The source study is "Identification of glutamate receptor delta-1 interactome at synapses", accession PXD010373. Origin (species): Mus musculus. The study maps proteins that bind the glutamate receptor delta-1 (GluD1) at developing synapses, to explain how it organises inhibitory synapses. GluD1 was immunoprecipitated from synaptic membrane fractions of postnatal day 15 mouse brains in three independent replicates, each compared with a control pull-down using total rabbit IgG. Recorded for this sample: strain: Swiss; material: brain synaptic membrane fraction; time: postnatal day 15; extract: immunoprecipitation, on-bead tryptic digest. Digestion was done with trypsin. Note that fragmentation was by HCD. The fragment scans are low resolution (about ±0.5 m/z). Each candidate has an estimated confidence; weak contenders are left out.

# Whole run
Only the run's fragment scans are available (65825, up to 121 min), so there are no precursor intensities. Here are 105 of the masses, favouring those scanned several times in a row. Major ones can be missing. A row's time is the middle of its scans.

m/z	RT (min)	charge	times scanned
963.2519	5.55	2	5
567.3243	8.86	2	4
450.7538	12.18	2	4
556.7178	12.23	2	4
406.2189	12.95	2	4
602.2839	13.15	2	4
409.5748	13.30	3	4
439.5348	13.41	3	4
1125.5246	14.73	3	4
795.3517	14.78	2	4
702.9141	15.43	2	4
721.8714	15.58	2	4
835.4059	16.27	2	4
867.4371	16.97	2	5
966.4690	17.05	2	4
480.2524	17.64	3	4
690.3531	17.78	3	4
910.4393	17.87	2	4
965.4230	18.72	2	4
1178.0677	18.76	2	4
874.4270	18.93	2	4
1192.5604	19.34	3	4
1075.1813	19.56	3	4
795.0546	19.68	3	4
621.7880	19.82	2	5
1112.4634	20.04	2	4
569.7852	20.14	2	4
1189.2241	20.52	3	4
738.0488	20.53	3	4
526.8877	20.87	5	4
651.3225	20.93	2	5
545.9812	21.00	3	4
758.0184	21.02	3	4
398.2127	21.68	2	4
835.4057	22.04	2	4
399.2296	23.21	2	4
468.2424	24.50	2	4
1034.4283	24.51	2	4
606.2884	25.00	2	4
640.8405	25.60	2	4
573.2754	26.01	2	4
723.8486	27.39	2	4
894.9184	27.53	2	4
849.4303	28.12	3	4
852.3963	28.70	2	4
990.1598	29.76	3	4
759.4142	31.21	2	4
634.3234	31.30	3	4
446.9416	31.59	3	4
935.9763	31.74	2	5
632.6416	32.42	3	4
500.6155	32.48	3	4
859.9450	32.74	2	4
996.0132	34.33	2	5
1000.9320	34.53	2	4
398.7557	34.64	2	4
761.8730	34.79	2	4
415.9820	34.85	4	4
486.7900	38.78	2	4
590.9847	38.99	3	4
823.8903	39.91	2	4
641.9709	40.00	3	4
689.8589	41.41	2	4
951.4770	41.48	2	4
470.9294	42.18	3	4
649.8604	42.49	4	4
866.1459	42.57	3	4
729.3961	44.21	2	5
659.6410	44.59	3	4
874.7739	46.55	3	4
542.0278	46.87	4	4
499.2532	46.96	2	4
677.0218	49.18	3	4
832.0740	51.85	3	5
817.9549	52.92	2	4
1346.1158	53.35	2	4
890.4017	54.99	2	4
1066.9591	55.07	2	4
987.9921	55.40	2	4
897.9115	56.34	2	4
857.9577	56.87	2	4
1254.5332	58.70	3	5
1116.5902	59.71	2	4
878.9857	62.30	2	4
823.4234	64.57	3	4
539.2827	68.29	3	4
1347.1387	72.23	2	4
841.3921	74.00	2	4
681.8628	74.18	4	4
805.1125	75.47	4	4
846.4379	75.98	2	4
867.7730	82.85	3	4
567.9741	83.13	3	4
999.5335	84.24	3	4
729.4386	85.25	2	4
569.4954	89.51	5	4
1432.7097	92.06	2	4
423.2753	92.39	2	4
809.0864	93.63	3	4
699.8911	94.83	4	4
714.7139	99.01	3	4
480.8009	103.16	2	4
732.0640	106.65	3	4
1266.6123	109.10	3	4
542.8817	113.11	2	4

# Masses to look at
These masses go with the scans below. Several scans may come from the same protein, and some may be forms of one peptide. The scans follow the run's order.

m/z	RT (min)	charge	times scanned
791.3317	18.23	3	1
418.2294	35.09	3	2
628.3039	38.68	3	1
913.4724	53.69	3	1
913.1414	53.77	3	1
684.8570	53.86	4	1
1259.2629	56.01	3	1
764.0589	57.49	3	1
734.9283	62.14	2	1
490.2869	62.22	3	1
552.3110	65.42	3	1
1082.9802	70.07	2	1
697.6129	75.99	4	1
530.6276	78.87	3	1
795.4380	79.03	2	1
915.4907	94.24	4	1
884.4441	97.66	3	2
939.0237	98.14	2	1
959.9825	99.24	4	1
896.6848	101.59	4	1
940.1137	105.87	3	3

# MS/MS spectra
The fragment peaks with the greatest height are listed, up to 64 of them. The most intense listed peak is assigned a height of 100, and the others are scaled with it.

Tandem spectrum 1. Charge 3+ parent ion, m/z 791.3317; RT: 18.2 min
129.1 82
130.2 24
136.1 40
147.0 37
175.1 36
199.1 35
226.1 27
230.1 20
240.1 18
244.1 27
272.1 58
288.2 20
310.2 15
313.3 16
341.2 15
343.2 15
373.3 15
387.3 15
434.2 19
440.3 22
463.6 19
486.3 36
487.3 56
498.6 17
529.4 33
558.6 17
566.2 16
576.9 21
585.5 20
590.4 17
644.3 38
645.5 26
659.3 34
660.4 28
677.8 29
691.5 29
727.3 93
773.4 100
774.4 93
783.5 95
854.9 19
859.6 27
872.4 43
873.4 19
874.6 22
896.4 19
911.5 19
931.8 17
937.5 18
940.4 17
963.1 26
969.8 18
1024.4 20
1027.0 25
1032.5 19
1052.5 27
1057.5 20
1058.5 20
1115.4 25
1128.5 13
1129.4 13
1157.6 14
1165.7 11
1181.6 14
Sequence: YEKEFGDGSDENEVEDQEPR
P(correct): 99%
Protein: DnaJ homolog subfamily C member 21 (Dnajc21, E9Q8D0)
Fragment assignments: 175.1 y1, 272.1 y2, 529.4 y4, 644.3 y5, 773.4 y6, 387.3 y6 2+, 872.4 y7, 1115.4 y9, 147.0 b2 2+, 1128.5 b10, 136.1 imm. Y, 873.4 y7 M+1

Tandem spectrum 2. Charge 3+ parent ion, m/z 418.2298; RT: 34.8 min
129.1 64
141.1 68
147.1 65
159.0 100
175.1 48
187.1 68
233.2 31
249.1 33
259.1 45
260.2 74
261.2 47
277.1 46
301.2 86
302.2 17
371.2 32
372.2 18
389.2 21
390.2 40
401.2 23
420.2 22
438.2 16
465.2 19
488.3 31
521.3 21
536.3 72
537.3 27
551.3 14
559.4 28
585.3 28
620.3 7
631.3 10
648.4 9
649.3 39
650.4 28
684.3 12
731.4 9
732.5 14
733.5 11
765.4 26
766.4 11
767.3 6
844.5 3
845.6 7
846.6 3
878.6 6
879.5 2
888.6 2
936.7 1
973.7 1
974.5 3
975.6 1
Sequence: KKYTEDLDIK
P(correct): 95%
Protein: Chromodomain-helicase-DNA-binding protein 8 (Chd8, Q09XV5)
Fragment assignments: 147.1 y1, 260.2 y2, 488.3 y4, 732.5 y6, 420.2 b3, 521.3 b4, 765.4 b6, 878.6 b7, 129.1 y1-H2O or b2 2+, 766.4 b6 M+1, 879.5 b7 M+1

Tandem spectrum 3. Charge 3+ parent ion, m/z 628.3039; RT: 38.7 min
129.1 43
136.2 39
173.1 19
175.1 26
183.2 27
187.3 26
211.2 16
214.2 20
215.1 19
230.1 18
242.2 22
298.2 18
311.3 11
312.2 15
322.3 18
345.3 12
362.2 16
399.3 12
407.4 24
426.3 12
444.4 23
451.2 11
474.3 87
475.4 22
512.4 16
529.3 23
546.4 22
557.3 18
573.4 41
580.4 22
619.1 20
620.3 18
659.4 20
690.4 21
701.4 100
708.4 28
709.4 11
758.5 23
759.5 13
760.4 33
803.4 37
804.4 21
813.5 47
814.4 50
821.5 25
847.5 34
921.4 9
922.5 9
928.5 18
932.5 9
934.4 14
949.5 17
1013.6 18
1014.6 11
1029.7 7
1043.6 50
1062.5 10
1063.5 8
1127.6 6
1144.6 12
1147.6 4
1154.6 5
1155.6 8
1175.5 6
Sequence: RDEDSSLMQLKEEFR
P(correct): 99%
Protein: Roquin-1 (Rc3h1, Q4VGL6) (or a close relative)
Fragment assignments: 175.1 y1, 322.3 y2, 451.2 y3, 580.4 y4, 708.4 y5, 821.5 y6, 949.5 y7, 803.4 b7, 934.4 b8, 1062.5 b9, 1175.5 b10, 932.5 y7-NH3, 129.1 a1, 1147.6 a10, 690.4 b6 or y5-H2O, 709.4 y5 M+1, 1063.5 b9 M+1

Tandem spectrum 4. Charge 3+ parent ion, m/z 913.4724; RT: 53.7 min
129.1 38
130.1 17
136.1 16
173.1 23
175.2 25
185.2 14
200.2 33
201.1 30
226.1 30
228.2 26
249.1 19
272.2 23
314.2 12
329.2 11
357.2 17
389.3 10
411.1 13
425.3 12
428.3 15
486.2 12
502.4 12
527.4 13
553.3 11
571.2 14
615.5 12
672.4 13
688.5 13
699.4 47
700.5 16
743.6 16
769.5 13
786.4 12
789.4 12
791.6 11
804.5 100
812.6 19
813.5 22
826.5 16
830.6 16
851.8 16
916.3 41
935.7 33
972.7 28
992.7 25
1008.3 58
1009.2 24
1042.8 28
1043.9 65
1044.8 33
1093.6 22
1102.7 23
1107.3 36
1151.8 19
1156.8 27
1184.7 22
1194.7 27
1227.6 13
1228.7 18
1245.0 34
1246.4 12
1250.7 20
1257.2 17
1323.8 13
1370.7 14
Sequence: FTTSDVAAIETDKEGVQN(+0.98)AKEILTR selected as M+1
P(correct): 80%
Alternatives: FTTSDVAAIETDKEGVQ(+0.98)NAKEILTR selected as M+1 (prob. 10%)
Protein: Hexokinase-1 (Hk1, P17710)
Fragment assignments for the leading candidate: 175.2 y1, 389.3 y3, 502.4 y4, 830.6 y7, 615.5 y11 2+, 851.8 y15 2+, 916.3 y16 2+, 1008.3 y18 2+, 1043.9 y19 2+, 1093.6 y20 2+, 1194.7 y22 2+, 1245.0 y23 2+, 249.1 b2, 812.6 y7-H2O, 813.5 y7-NH3

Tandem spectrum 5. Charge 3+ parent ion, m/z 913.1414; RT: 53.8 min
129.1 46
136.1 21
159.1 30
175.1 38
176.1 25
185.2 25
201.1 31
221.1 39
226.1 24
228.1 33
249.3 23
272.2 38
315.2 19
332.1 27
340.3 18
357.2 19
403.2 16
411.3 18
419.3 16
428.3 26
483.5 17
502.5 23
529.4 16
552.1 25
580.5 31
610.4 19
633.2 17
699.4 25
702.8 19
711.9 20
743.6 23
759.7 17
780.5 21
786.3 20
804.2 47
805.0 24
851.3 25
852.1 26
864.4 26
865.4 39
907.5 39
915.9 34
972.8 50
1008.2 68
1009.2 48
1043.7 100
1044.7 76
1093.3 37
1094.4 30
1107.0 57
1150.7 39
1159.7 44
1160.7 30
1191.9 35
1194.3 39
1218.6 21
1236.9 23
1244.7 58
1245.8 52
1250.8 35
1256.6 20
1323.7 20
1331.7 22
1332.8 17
Sequence: FTTSDVAAIETDKEGVQNAKEILTR selected as M+1
P(correct): 99%
Protein: Hexokinase-1 (Hk1, P17710)
Fragment assignments: 175.1 y1, 502.5 y4, 759.7 y6, 743.6 y13 2+, 851.3 y15 2+, 915.9 y16 2+, 972.8 y17 2+, 1008.2 y18 2+, 1043.7 y19 2+, 1093.3 y20 2+, 1150.7 y21 2+, 1194.3 y22 2+, 1244.7 y23 2+, 249.3 b2, 552.1 b5, 702.8 b20 3+, 332.1 b3-H2O, 419.3 b4-H2O, 633.2 b6-H2O, 221.1 a2

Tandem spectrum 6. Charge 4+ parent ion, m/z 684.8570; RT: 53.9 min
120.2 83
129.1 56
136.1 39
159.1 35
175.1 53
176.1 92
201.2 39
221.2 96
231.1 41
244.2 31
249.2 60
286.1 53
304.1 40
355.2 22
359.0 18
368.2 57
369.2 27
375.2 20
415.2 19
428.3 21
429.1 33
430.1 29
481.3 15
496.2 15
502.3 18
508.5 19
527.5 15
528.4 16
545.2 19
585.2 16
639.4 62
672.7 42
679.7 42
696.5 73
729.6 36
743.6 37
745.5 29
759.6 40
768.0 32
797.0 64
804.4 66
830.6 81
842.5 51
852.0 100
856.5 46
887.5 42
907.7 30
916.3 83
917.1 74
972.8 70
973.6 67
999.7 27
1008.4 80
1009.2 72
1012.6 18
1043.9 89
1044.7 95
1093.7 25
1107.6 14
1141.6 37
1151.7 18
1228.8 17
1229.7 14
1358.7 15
Sequence: FTTSDVAAIETDKEGVQNAKEILTR
P(correct): 99%
Protein: Hexokinase-1 (Hk1, P17710)
Fragment assignments: 175.1 y1, 502.3 y4, 759.6 y6, 830.6 y7, 1228.8 y11, 679.7 y12 2+, 743.6 y13 2+, 496.2 y13 3+, 916.3 y16 2+, 972.8 y17 2+, 1008.4 y18 2+, 672.7 y18 3+, 1043.9 y19 2+, 249.2 b2, 221.2 a2, 120.2 imm. F, 1229.7 y11 M+1

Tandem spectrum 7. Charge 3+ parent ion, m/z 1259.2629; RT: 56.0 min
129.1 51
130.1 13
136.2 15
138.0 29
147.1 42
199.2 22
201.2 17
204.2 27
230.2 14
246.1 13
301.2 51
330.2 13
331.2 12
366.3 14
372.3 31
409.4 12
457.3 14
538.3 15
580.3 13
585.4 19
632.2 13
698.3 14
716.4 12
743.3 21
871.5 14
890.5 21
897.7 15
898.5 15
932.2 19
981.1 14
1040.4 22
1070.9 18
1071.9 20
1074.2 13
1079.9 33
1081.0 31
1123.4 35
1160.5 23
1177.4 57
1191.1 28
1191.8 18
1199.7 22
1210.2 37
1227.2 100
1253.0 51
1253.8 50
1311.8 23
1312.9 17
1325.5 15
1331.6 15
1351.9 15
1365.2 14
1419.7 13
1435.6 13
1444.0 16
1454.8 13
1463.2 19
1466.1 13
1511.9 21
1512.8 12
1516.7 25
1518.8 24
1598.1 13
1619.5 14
Sequence: AEELHYPQGEHRADYDREALLGVQEDVDEYVK selected as M+2
P(correct): 90%
Protein: Reticulocalbin-2 (Rcn2, Q8BP92)
Fragment assignments: 147.1 y1, 246.1 y2, 409.4 y3, 538.3 y4, 932.2 y16 2+, 1070.9 y18 2+, 1598.1 y27 2+, 201.2 b2, 330.2 b3, 580.3 b5, 743.3 b6, 372.3 b6 2+, 1518.8 b13, 1191.1 b20 2+, 1325.5 b23 2+, 1511.9 b26 2+, 1079.9 b28 3+, 1210.2 b31 3+, 129.1 y1-H2O, 1419.7 a12, 1253.0 p-H2O 3+, 136.2 imm. Y

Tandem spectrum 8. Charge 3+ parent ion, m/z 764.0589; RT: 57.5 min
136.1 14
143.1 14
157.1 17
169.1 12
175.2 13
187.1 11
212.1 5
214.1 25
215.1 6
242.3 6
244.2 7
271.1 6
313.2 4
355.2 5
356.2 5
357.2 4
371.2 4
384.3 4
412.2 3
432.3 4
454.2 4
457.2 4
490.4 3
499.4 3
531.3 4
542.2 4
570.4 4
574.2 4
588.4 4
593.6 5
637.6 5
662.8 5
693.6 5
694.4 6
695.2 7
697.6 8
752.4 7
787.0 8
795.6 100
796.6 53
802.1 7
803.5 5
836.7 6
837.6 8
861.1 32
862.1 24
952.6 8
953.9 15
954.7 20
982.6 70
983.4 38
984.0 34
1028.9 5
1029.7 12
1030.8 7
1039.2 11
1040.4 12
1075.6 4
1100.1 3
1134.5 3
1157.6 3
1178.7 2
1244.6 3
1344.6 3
Sequence: AAAIGWMPVASGPMPAPPRQER
P(correct): 99%
Protein: A-type voltage-gated potassium channel KCND2 (Kcnd2, Q9Z0V2)
Fragment assignments: 175.2 y1, 432.3 y3, 588.4 y4, 1178.7 y10, 697.6 y13 2+, 795.6 y15 2+, 861.1 y16 2+, 953.9 y17 2+, 982.6 y18 2+, 1039.2 y19 2+, 143.1 b2, 214.1 b3, 384.3 b5, 803.5 b17 2+, 157.1 y1-H2O

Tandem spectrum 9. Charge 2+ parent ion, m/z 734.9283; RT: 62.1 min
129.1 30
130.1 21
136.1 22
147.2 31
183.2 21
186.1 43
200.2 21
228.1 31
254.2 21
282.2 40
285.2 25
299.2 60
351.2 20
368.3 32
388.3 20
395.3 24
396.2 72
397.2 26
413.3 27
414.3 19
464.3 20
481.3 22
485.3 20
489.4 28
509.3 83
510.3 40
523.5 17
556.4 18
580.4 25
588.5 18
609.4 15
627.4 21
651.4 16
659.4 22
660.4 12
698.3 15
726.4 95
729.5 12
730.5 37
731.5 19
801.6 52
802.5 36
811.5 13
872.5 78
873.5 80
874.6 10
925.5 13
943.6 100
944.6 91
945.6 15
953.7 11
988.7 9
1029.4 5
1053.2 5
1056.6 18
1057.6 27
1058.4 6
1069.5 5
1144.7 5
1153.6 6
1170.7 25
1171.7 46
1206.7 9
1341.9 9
Sequence: QGLNLAAAAAVTAAVK
P(correct): 99%
Protein: Receptor expression-enhancing protein 3 (Reep3, Q99KK1)
Fragment assignments: 147.2 y1, 388.3 y4, 489.4 y5, 588.5 y6, 659.4 y7, 730.5 y8, 801.6 y9, 872.5 y10, 943.6 y11, 1056.6 y12, 1170.7 y13, 186.1 b2, 299.2 b3, 413.3 b4, 129.1 y1-H2O, 228.1 y2-H2O, 1153.6 y13-NH3, 282.2 b3-NH3, 395.3 b4-H2O, 396.2 b4-NH3, 509.3 b5-NH3, 580.4 b6-NH3, 651.4 b7-NH3, 1206.7 b14-NH3, 726.4 p-H2O 2+, 397.2 b4-NH3 M+1, 660.4 y7 M+1, 731.5 y8 M+1

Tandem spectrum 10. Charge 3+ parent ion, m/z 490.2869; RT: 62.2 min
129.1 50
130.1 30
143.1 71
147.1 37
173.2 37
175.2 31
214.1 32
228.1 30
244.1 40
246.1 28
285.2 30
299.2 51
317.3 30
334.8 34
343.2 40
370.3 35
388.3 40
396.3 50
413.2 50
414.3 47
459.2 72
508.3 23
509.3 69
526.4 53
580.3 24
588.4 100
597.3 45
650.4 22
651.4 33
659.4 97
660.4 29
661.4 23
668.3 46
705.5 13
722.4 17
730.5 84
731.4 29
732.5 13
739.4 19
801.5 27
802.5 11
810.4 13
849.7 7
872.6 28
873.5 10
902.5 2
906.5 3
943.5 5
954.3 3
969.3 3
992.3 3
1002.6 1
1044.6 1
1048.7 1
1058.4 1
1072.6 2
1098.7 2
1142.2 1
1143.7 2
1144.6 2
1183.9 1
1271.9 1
Same neutral mass as scan 9, at another charge and at about the same time. Recurring here: scan 9's y1, y4, y6, y7, y8, y9, y10 and y11.
Sequence: QGLNLAAAAAVTAAVK
P(correct): 99%
Protein: Receptor expression-enhancing protein 3 (Reep3, Q99KK1)
Fragment assignments: 147.1 y1, 246.1 y2, 317.3 y3, 388.3 y4, 588.4 y6, 659.4 y7, 730.5 y8, 801.5 y9, 872.6 y10, 943.5 y11, 299.2 b3, 413.2 b4, 526.4 b5, 597.3 b6, 668.3 b7, 739.4 b8, 810.4 b9, 129.1 y1-H2O, 228.1 y2-H2O, 508.3 b5-H2O, 509.3 b5-NH3, 580.3 b6-NH3, 650.4 b7-H2O, 651.4 b7-NH3, 722.4 b8-NH3, 370.3 b8 2+ or y4-H2O, 660.4 y7 M+1, 731.4 y8 M+1, 802.5 y9 M+1, 873.5 y10 M+1

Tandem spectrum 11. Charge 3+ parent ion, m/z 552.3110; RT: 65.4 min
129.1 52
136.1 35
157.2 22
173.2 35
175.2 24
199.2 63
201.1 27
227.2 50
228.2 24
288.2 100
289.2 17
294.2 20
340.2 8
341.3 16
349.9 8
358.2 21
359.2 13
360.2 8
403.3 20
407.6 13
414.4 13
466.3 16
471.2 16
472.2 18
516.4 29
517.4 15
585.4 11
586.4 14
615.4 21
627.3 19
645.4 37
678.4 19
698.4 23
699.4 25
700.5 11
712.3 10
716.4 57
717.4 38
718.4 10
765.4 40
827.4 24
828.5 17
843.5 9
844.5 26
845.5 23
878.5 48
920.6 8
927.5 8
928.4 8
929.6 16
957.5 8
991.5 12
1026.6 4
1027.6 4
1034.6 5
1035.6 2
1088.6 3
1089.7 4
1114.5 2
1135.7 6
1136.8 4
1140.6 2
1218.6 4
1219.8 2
Sequence: VKIPEMLQAEIDLR
P(correct): 99%
Protein: Rho guanine nucleotide exchange factor 11 (Arhgef11, Q68FM7)
Fragment assignments: 175.2 y1, 288.2 y2, 403.3 y3, 516.4 y4, 645.4 y5, 716.4 y6, 844.5 y7, 957.5 y8, 1088.6 y9, 341.3 b3, 698.4 b6, 349.9 b6 2+, 157.2 y1-H2O, 699.4 y6-NH3, 827.4 y7-NH3, 627.3 b11 2+ or y5-H2O, 700.5 y6-NH3 M+1

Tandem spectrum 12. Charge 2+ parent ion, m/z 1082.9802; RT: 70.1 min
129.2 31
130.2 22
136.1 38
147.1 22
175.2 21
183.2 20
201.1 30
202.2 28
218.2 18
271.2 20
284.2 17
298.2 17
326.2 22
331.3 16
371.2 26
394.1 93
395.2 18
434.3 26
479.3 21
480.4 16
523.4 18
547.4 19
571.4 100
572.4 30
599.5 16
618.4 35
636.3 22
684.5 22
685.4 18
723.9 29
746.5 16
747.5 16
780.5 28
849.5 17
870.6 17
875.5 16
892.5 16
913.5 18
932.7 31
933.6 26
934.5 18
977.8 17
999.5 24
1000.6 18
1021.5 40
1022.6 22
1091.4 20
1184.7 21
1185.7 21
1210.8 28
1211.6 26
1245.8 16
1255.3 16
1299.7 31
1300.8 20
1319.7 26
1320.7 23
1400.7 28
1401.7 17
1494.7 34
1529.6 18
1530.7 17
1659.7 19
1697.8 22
Sequence: YDDIEETNYFQ(+0.98)QASELAK
P(correct): 55%
Alternatives: YDDIEETNYFQQ(+0.98)ASELAK (prob. 35%); YDDIEETN(+0.98)YFQQASELAK (prob. 5%)
Protein: NADH-ubiquinone oxidoreductase 75 kDa subunit, mitochondrial (Ndufs1, Q91VD9)
Fragment assignments for the leading candidate: 147.1 y1, 218.2 y2, 331.3 y3, 547.4 y5, 618.4 y6, 746.5 y7, 875.5 y8, 1185.7 y10, 1299.7 y11, 1400.7 y12, 394.1 b3, 636.3 b5, 129.2 y1-H2O, 201.1 y2-NH3, 479.3 a4, 1529.6 b12-H2O or y13, 395.2 b3 M+1, 1300.8 y11 M+1, 1401.7 y12 M+1

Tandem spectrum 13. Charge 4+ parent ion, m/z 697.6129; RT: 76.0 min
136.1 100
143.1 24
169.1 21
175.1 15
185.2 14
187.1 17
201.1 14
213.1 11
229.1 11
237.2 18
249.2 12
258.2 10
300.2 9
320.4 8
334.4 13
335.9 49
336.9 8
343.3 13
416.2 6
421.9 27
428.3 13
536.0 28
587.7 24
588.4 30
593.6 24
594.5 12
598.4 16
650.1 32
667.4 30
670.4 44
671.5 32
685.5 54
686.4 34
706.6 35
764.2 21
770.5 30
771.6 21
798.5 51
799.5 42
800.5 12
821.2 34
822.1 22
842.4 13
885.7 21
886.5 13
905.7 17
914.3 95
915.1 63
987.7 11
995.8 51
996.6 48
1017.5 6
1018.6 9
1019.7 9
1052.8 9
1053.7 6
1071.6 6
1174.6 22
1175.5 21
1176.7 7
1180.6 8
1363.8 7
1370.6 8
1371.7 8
Sequence: RTLGLGSLYGENDLLDLDGDPLRER
P(correct): 99%
Protein: Rho guanine nucleotide exchange factor 11 (Arhgef11, Q68FM7)
Fragment assignments: 175.1 y1, 670.4 y5, 335.9 y5 2+, 842.4 y7, 421.9 y7 2+, 536.0 y9 2+, 593.6 y10 2+, 650.1 y11 2+, 706.6 y12 2+, 764.2 y13 2+, 821.2 y14 2+, 885.7 y15 2+, 914.3 y16 2+, 995.8 y17 2+, 1180.6 y21 2+, 258.2 b2, 428.3 b4, 598.4 b6, 685.5 b7, 798.5 b8, 1018.6 b10, 667.4 b7-H2O, 343.3 a3 or b7 2+, 136.1 imm. Y

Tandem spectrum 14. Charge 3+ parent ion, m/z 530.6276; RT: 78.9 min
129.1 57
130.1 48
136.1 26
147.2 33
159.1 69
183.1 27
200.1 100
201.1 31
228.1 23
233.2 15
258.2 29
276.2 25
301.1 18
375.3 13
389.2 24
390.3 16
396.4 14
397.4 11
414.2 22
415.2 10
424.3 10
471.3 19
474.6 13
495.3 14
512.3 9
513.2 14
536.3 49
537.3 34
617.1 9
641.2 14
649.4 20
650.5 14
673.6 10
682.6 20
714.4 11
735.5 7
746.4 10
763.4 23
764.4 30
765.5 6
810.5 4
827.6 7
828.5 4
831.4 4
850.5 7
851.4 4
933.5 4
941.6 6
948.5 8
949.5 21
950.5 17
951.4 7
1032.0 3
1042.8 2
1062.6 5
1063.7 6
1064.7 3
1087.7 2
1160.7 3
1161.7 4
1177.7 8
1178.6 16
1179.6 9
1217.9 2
Sequence: NLGKDIWNIFLEK
P(correct): 99%
Protein: Rho guanine nucleotide exchange factor 11 (Arhgef11, Q68FM7)
Fragment assignments: 147.2 y1, 276.2 y2, 389.2 y3, 536.3 y4, 649.4 y5, 763.4 y6, 949.5 y7, 1062.6 y8, 1177.7 y9, 228.1 b2, 641.2 b6, 827.6 b7, 414.2 b7 2+, 941.6 b8, 471.3 b8 2+, 129.1 y1-H2O, 258.2 y2-H2O, 746.4 y6-NH3, 810.5 b7-NH3, 200.1 a2, 159.1 imm. W, 828.5 b7 M+1

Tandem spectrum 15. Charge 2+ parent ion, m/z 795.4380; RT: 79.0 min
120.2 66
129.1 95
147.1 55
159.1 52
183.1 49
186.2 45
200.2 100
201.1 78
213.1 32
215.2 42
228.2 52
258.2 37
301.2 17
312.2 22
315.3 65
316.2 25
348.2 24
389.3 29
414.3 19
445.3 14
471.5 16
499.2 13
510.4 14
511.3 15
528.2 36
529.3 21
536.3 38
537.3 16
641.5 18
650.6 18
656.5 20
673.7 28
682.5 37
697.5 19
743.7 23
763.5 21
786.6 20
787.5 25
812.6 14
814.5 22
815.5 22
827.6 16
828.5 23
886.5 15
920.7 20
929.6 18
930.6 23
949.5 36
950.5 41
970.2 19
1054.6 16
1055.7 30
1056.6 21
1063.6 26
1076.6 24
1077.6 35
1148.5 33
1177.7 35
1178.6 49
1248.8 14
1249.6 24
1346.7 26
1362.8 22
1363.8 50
The same neutral mass as scan 14, at another charge and at about the same time. Shared peaks include that scan's b7 2+, b8 2+, y1, y3, y4, y6, y7 and y9.
Sequence: NLGKDIWNIFLEK
P(correct): 99%
Protein: Rho guanine nucleotide exchange factor 11 (Arhgef11, Q68FM7)
Fragment assignments: 147.1 y1, 389.3 y3, 536.3 y4, 763.5 y6, 949.5 y7, 1177.7 y9, 1362.8 y11, 228.2 b2, 528.2 b5, 641.5 b6, 827.6 b7, 414.3 b7 2+, 471.5 b8 2+, 1054.6 b9, 129.1 y1-H2O, 258.2 y2-H2O, 510.4 b5-H2O, 511.3 b5-NH3, 200.2 a2, 786.6 p-H2O 2+, 120.2 imm. F, 159.1 imm. W, 537.3 y4 M+1

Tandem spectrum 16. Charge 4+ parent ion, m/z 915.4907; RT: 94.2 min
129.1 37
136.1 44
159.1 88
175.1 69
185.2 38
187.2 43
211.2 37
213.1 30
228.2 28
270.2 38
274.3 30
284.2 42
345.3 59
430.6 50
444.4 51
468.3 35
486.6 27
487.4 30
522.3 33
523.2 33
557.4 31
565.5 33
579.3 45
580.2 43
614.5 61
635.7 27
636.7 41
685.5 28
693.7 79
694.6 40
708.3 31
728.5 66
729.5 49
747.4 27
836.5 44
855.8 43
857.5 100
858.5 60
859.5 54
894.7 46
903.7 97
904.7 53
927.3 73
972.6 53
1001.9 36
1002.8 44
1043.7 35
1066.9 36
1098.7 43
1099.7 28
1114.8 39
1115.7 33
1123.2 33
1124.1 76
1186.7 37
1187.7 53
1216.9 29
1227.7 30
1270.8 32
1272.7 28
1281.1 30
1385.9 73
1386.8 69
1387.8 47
Sequence: LRPHLELLANIDPSPDAPPPTWEQLENGLVAVR selected as M+1
P(correct): 80%
Protein: Roquin-1 (Rc3h1, Q4VGL6), if the peptide is right
Fragment assignments: 175.1 y1, 274.3 y2, 345.3 y3, 444.4 y4, 557.4 y5, 614.5 y6, 728.5 y7, 857.5 y8, 1098.7 y10, 1227.7 y11, 903.7 y16 2+, 270.2 b2, 430.6 b7 2+, 972.6 b8, 1043.7 b9, 1270.8 b11, 635.7 b11 2+, 1385.9 b12, 693.7 b12 2+, 927.3 b17 2+, 1123.2 b21 2+, 1281.1 b23 2+, 159.1 imm. W, 858.5 y8 M+1, 1099.7 y10 M+1, 1386.8 b12 M+1

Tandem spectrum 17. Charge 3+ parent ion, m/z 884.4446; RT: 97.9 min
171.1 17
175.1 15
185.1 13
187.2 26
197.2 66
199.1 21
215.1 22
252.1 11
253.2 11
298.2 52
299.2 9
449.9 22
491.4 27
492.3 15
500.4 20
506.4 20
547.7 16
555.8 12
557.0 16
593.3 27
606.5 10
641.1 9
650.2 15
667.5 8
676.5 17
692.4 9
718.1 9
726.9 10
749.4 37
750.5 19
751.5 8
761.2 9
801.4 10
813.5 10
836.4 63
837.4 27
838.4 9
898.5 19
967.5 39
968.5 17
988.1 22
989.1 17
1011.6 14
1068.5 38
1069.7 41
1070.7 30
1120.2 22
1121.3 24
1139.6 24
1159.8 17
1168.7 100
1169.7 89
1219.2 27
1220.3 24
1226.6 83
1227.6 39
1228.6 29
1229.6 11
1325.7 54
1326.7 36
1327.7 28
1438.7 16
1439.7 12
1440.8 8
Sequence: LTTPTYGDLNHLVSATM(+15.99)SGVTTSLR
P(correct): 90%
Protein: Tubulin beta-6 chain (Tubb6, Q922F4)
Fragment assignments: 175.1 y1, 676.5 y6, 967.5 y9, 1068.5 y10, 1139.6 y11, 1226.6 y12, 1325.7 y13, 1438.7 y14, 988.1 y19 2+, 1069.7 y20 2+, 1120.2 y21 2+, 1168.7 y22 2+, 1219.2 y23 2+, 215.1 b2, 836.4 y16-H2O 2+, 197.2 b2-H2O, 298.2 b3-H2O, 187.2 a2, 968.5 y9 M+1, 1227.6 y12 M+1, 1439.7 y14 M+1

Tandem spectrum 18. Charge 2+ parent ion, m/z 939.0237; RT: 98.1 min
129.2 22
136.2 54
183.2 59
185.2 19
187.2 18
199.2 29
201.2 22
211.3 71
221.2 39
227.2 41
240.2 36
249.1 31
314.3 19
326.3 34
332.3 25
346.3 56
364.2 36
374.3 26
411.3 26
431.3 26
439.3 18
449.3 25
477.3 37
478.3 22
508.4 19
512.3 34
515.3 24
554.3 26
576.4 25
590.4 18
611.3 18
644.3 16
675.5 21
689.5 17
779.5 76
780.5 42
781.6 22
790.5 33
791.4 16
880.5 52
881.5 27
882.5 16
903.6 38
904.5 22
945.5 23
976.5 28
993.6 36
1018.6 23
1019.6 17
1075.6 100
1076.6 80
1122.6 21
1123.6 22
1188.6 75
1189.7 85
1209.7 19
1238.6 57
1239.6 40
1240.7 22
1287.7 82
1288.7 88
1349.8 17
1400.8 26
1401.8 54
Sequence: YSLLIVIGDIGTESQLR
P(correct): 99%
Protein: Isoform 2 of Microtubule-associated protein 1A (Map1a, Q9QYR6-2) (or a close relative)
Fragment assignments: 790.5 y7, 903.6 y8, 1018.6 y9, 1075.6 y10, 1188.6 y11, 1287.7 y12, 644.3 y12 2+, 1400.8 y13, 364.2 b3, 477.3 b4, 590.4 b5, 689.5 b6, 346.3 b3-H2O, 449.3 a4, 791.4 y7 M+1, 904.5 y8 M+1, 1019.6 y9 M+1, 1076.6 y10 M+1

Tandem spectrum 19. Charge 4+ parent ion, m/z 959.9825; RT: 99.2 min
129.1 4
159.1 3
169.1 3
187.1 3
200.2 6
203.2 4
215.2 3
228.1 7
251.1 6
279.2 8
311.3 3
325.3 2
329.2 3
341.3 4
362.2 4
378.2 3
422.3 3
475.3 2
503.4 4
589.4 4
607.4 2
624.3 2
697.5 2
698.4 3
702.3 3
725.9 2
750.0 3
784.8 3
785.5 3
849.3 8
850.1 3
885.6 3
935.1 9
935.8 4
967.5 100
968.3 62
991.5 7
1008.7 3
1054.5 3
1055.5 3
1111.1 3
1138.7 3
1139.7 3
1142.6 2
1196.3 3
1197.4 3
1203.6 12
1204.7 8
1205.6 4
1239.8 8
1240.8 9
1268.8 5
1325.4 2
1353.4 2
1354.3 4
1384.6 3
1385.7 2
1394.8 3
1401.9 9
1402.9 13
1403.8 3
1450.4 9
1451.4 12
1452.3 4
Sequence: FMVQTIFAPPNISDMEAVWKEAKPDELMDSKLR
P(correct): 90%
Protein: Vesicle-associated membrane protein-associated protein A (Vapa, Q9WV55)
Fragment assignments: 503.4 y4, 991.5 y8, 1203.6 y10, 1402.9 y12, 1008.7 y17 2+, 1138.7 y19 2+, 1196.3 y20 2+, 1239.8 y21 2+, 1353.4 y23 2+, 1401.9 y24 2+, 935.1 y24 3+, 1450.4 y25 2+, 967.5 y25 3+, 279.2 b2, 378.2 b3, 607.4 b5, 589.4 b5-H2O, 251.1 a2, 159.1 imm. W, 1204.7 y10 M+1, 1403.8 y12 M+1

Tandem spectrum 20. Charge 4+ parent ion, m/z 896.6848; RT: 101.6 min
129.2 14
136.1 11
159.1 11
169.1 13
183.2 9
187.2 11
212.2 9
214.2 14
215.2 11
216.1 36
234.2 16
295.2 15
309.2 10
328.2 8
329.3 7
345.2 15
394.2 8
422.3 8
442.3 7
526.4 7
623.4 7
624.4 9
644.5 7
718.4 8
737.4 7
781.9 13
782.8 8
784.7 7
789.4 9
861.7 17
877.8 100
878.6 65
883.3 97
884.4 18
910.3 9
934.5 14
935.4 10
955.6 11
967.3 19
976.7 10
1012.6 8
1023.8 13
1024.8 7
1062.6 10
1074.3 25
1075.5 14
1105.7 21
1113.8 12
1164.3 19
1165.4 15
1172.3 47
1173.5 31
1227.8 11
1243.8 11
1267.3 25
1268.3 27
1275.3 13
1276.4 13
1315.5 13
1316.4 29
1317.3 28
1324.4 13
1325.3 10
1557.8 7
Sequence: FM(+15.99)VQTIFAPPNISDMEAVWKEAKPDELMDSK
P(correct): 90%
Protein: Vesicle-associated membrane protein-associated protein A (Vapa, Q9WV55)
Fragment assignments: 234.2 y2, 934.5 y8, 1062.6 y9, 737.4 y19 3+, 1267.3 y22 2+, 1315.5 y23 2+, 877.8 y23 3+, 295.2 b2, 394.2 b3, 623.4 b5, 883.3 b7, 442.3 b7 2+, 526.4 b9 2+, 129.2 y1-H2O, 216.1 y2-H2O, 718.4 b6-H2O, 159.1 imm. W, 884.4 b7 M+1, 935.4 y8 M+1

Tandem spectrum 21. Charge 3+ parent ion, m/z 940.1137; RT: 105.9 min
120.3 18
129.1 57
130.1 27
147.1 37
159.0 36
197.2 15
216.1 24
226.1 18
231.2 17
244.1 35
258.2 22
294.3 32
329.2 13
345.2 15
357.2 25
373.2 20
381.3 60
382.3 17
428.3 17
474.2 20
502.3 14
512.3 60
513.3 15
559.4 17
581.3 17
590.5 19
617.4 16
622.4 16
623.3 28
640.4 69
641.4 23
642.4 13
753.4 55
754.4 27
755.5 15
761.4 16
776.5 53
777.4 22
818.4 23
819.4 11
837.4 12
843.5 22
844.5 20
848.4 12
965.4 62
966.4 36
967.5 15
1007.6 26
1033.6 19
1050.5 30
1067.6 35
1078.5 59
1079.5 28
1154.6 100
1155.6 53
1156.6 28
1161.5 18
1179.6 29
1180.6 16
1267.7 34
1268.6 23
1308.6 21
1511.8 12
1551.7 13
Sequence: KIDSDSDGFLTENELSQWIQMSFK
P(correct): 99%
Protein: Reticulocalbin-2 (Rcn2, Q8BP92)
Fragment assignments: 147.1 y1, 294.3 y2, 381.3 y3, 512.3 y4, 640.4 y5, 753.4 y6, 1067.6 y8, 1154.6 y9, 1267.7 y10, 357.2 b3, 559.4 b5, 761.4 b7, 818.4 b8, 965.4 b9, 1078.5 b10, 1179.6 b11, 590.5 b11 2+, 1308.6 b12, 1551.7 b14, 776.5 b14 2+, 1033.6 b18 2+, 129.1 y1-H2O, 622.4 y5-H2O, 623.3 y5-NH3, 1161.5 b11-H2O, 329.2 a3, 1050.5 y8-NH3 or a10, 120.3 imm. F, 159.0 imm. W, 382.3 y3 M+1, 513.3 y4 M+1, 641.4 y5 M+1, 754.4 y6 M+1, 819.4 b8 M+1, 966.4 b9 M+1, 1079.5 b10 M+1, 1155.6 y9 M+1, 1180.6 b11 M+1, 1268.6 y10 M+1

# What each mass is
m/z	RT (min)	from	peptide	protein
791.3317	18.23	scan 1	YEKEFGDGSDENEVEDQEPR	Dnajc21
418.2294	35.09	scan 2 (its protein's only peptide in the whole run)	KKYTEDLDIK	Chd8 (rests on one peptide)
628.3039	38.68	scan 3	RDEDSSLMQLKEEFR	Rc3h1 (or a close relative)
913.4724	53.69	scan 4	FTTSDVAAIETDKEGVQN(+0.98)AKEILTR selected as M+1 (uncertain)	Hk1
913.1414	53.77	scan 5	FTTSDVAAIETDKEGVQNAKEILTR selected as M+1	Hk1
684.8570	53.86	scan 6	FTTSDVAAIETDKEGVQNAKEILTR	Hk1
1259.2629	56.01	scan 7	AEELHYPQGEHRADYDREALLGVQEDVDEYVK selected as M+2	Rcn2
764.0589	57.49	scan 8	AAAIGWMPVASGPMPAPPRQER	Kcnd2
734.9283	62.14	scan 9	QGLNLAAAAAVTAAVK	Reep3
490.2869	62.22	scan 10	QGLNLAAAAAVTAAVK	Reep3
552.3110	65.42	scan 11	VKIPEMLQAEIDLR	Arhgef11
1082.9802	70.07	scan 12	YDDIEETNYFQ(+0.98)QASELAK (site uncertain)	Ndufs1
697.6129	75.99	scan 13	RTLGLGSLYGENDLLDLDGDPLRER	Arhgef11
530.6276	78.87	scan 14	NLGKDIWNIFLEK	Arhgef11
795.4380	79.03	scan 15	NLGKDIWNIFLEK	Arhgef11
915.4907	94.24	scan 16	LRPHLELLANIDPSPDAPPPTWEQLENGLVAVR selected as M+1 (uncertain)	Rc3h1, if the peptide is right
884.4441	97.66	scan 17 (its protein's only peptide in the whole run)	LTTPTYGDLNHLVSATM(+15.99)SGVTTSLR	Tubb6 (rests on one peptide)
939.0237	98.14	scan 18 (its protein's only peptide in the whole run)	YSLLIVIGDIGTESQLR	Map1a (or a close relative) (rests on one peptide)
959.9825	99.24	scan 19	FMVQTIFAPPNISDMEAVWKEAKPDELMDSKLR	Vapa
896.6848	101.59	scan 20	FM(+15.99)VQTIFAPPNISDMEAVWKEAKPDELMDSK	Vapa
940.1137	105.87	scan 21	KIDSDSDGFLTENELSQWIQMSFK	Rcn2

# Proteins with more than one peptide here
- Scans 7 and 21: 2 peptides of Reticulocalbin-2 (Rcn2, Q8BP92). These scans cover residues 28-59 and 75-98 of its 320 residues.
- Scans 11, 13, 14 and 15: 3 peptides of Rho guanine nucleotide exchange factor 11 (Arhgef11, Q68FM7). These scans cover residues 399-411, 417-430 and 463-487 of its 1552 residues.
- Scans 19 and 20: 2 peptides of Vesicle-associated membrane protein-associated protein A (Vapa, Q9WV55). These scans cover residues 95-127 of its 249 residues.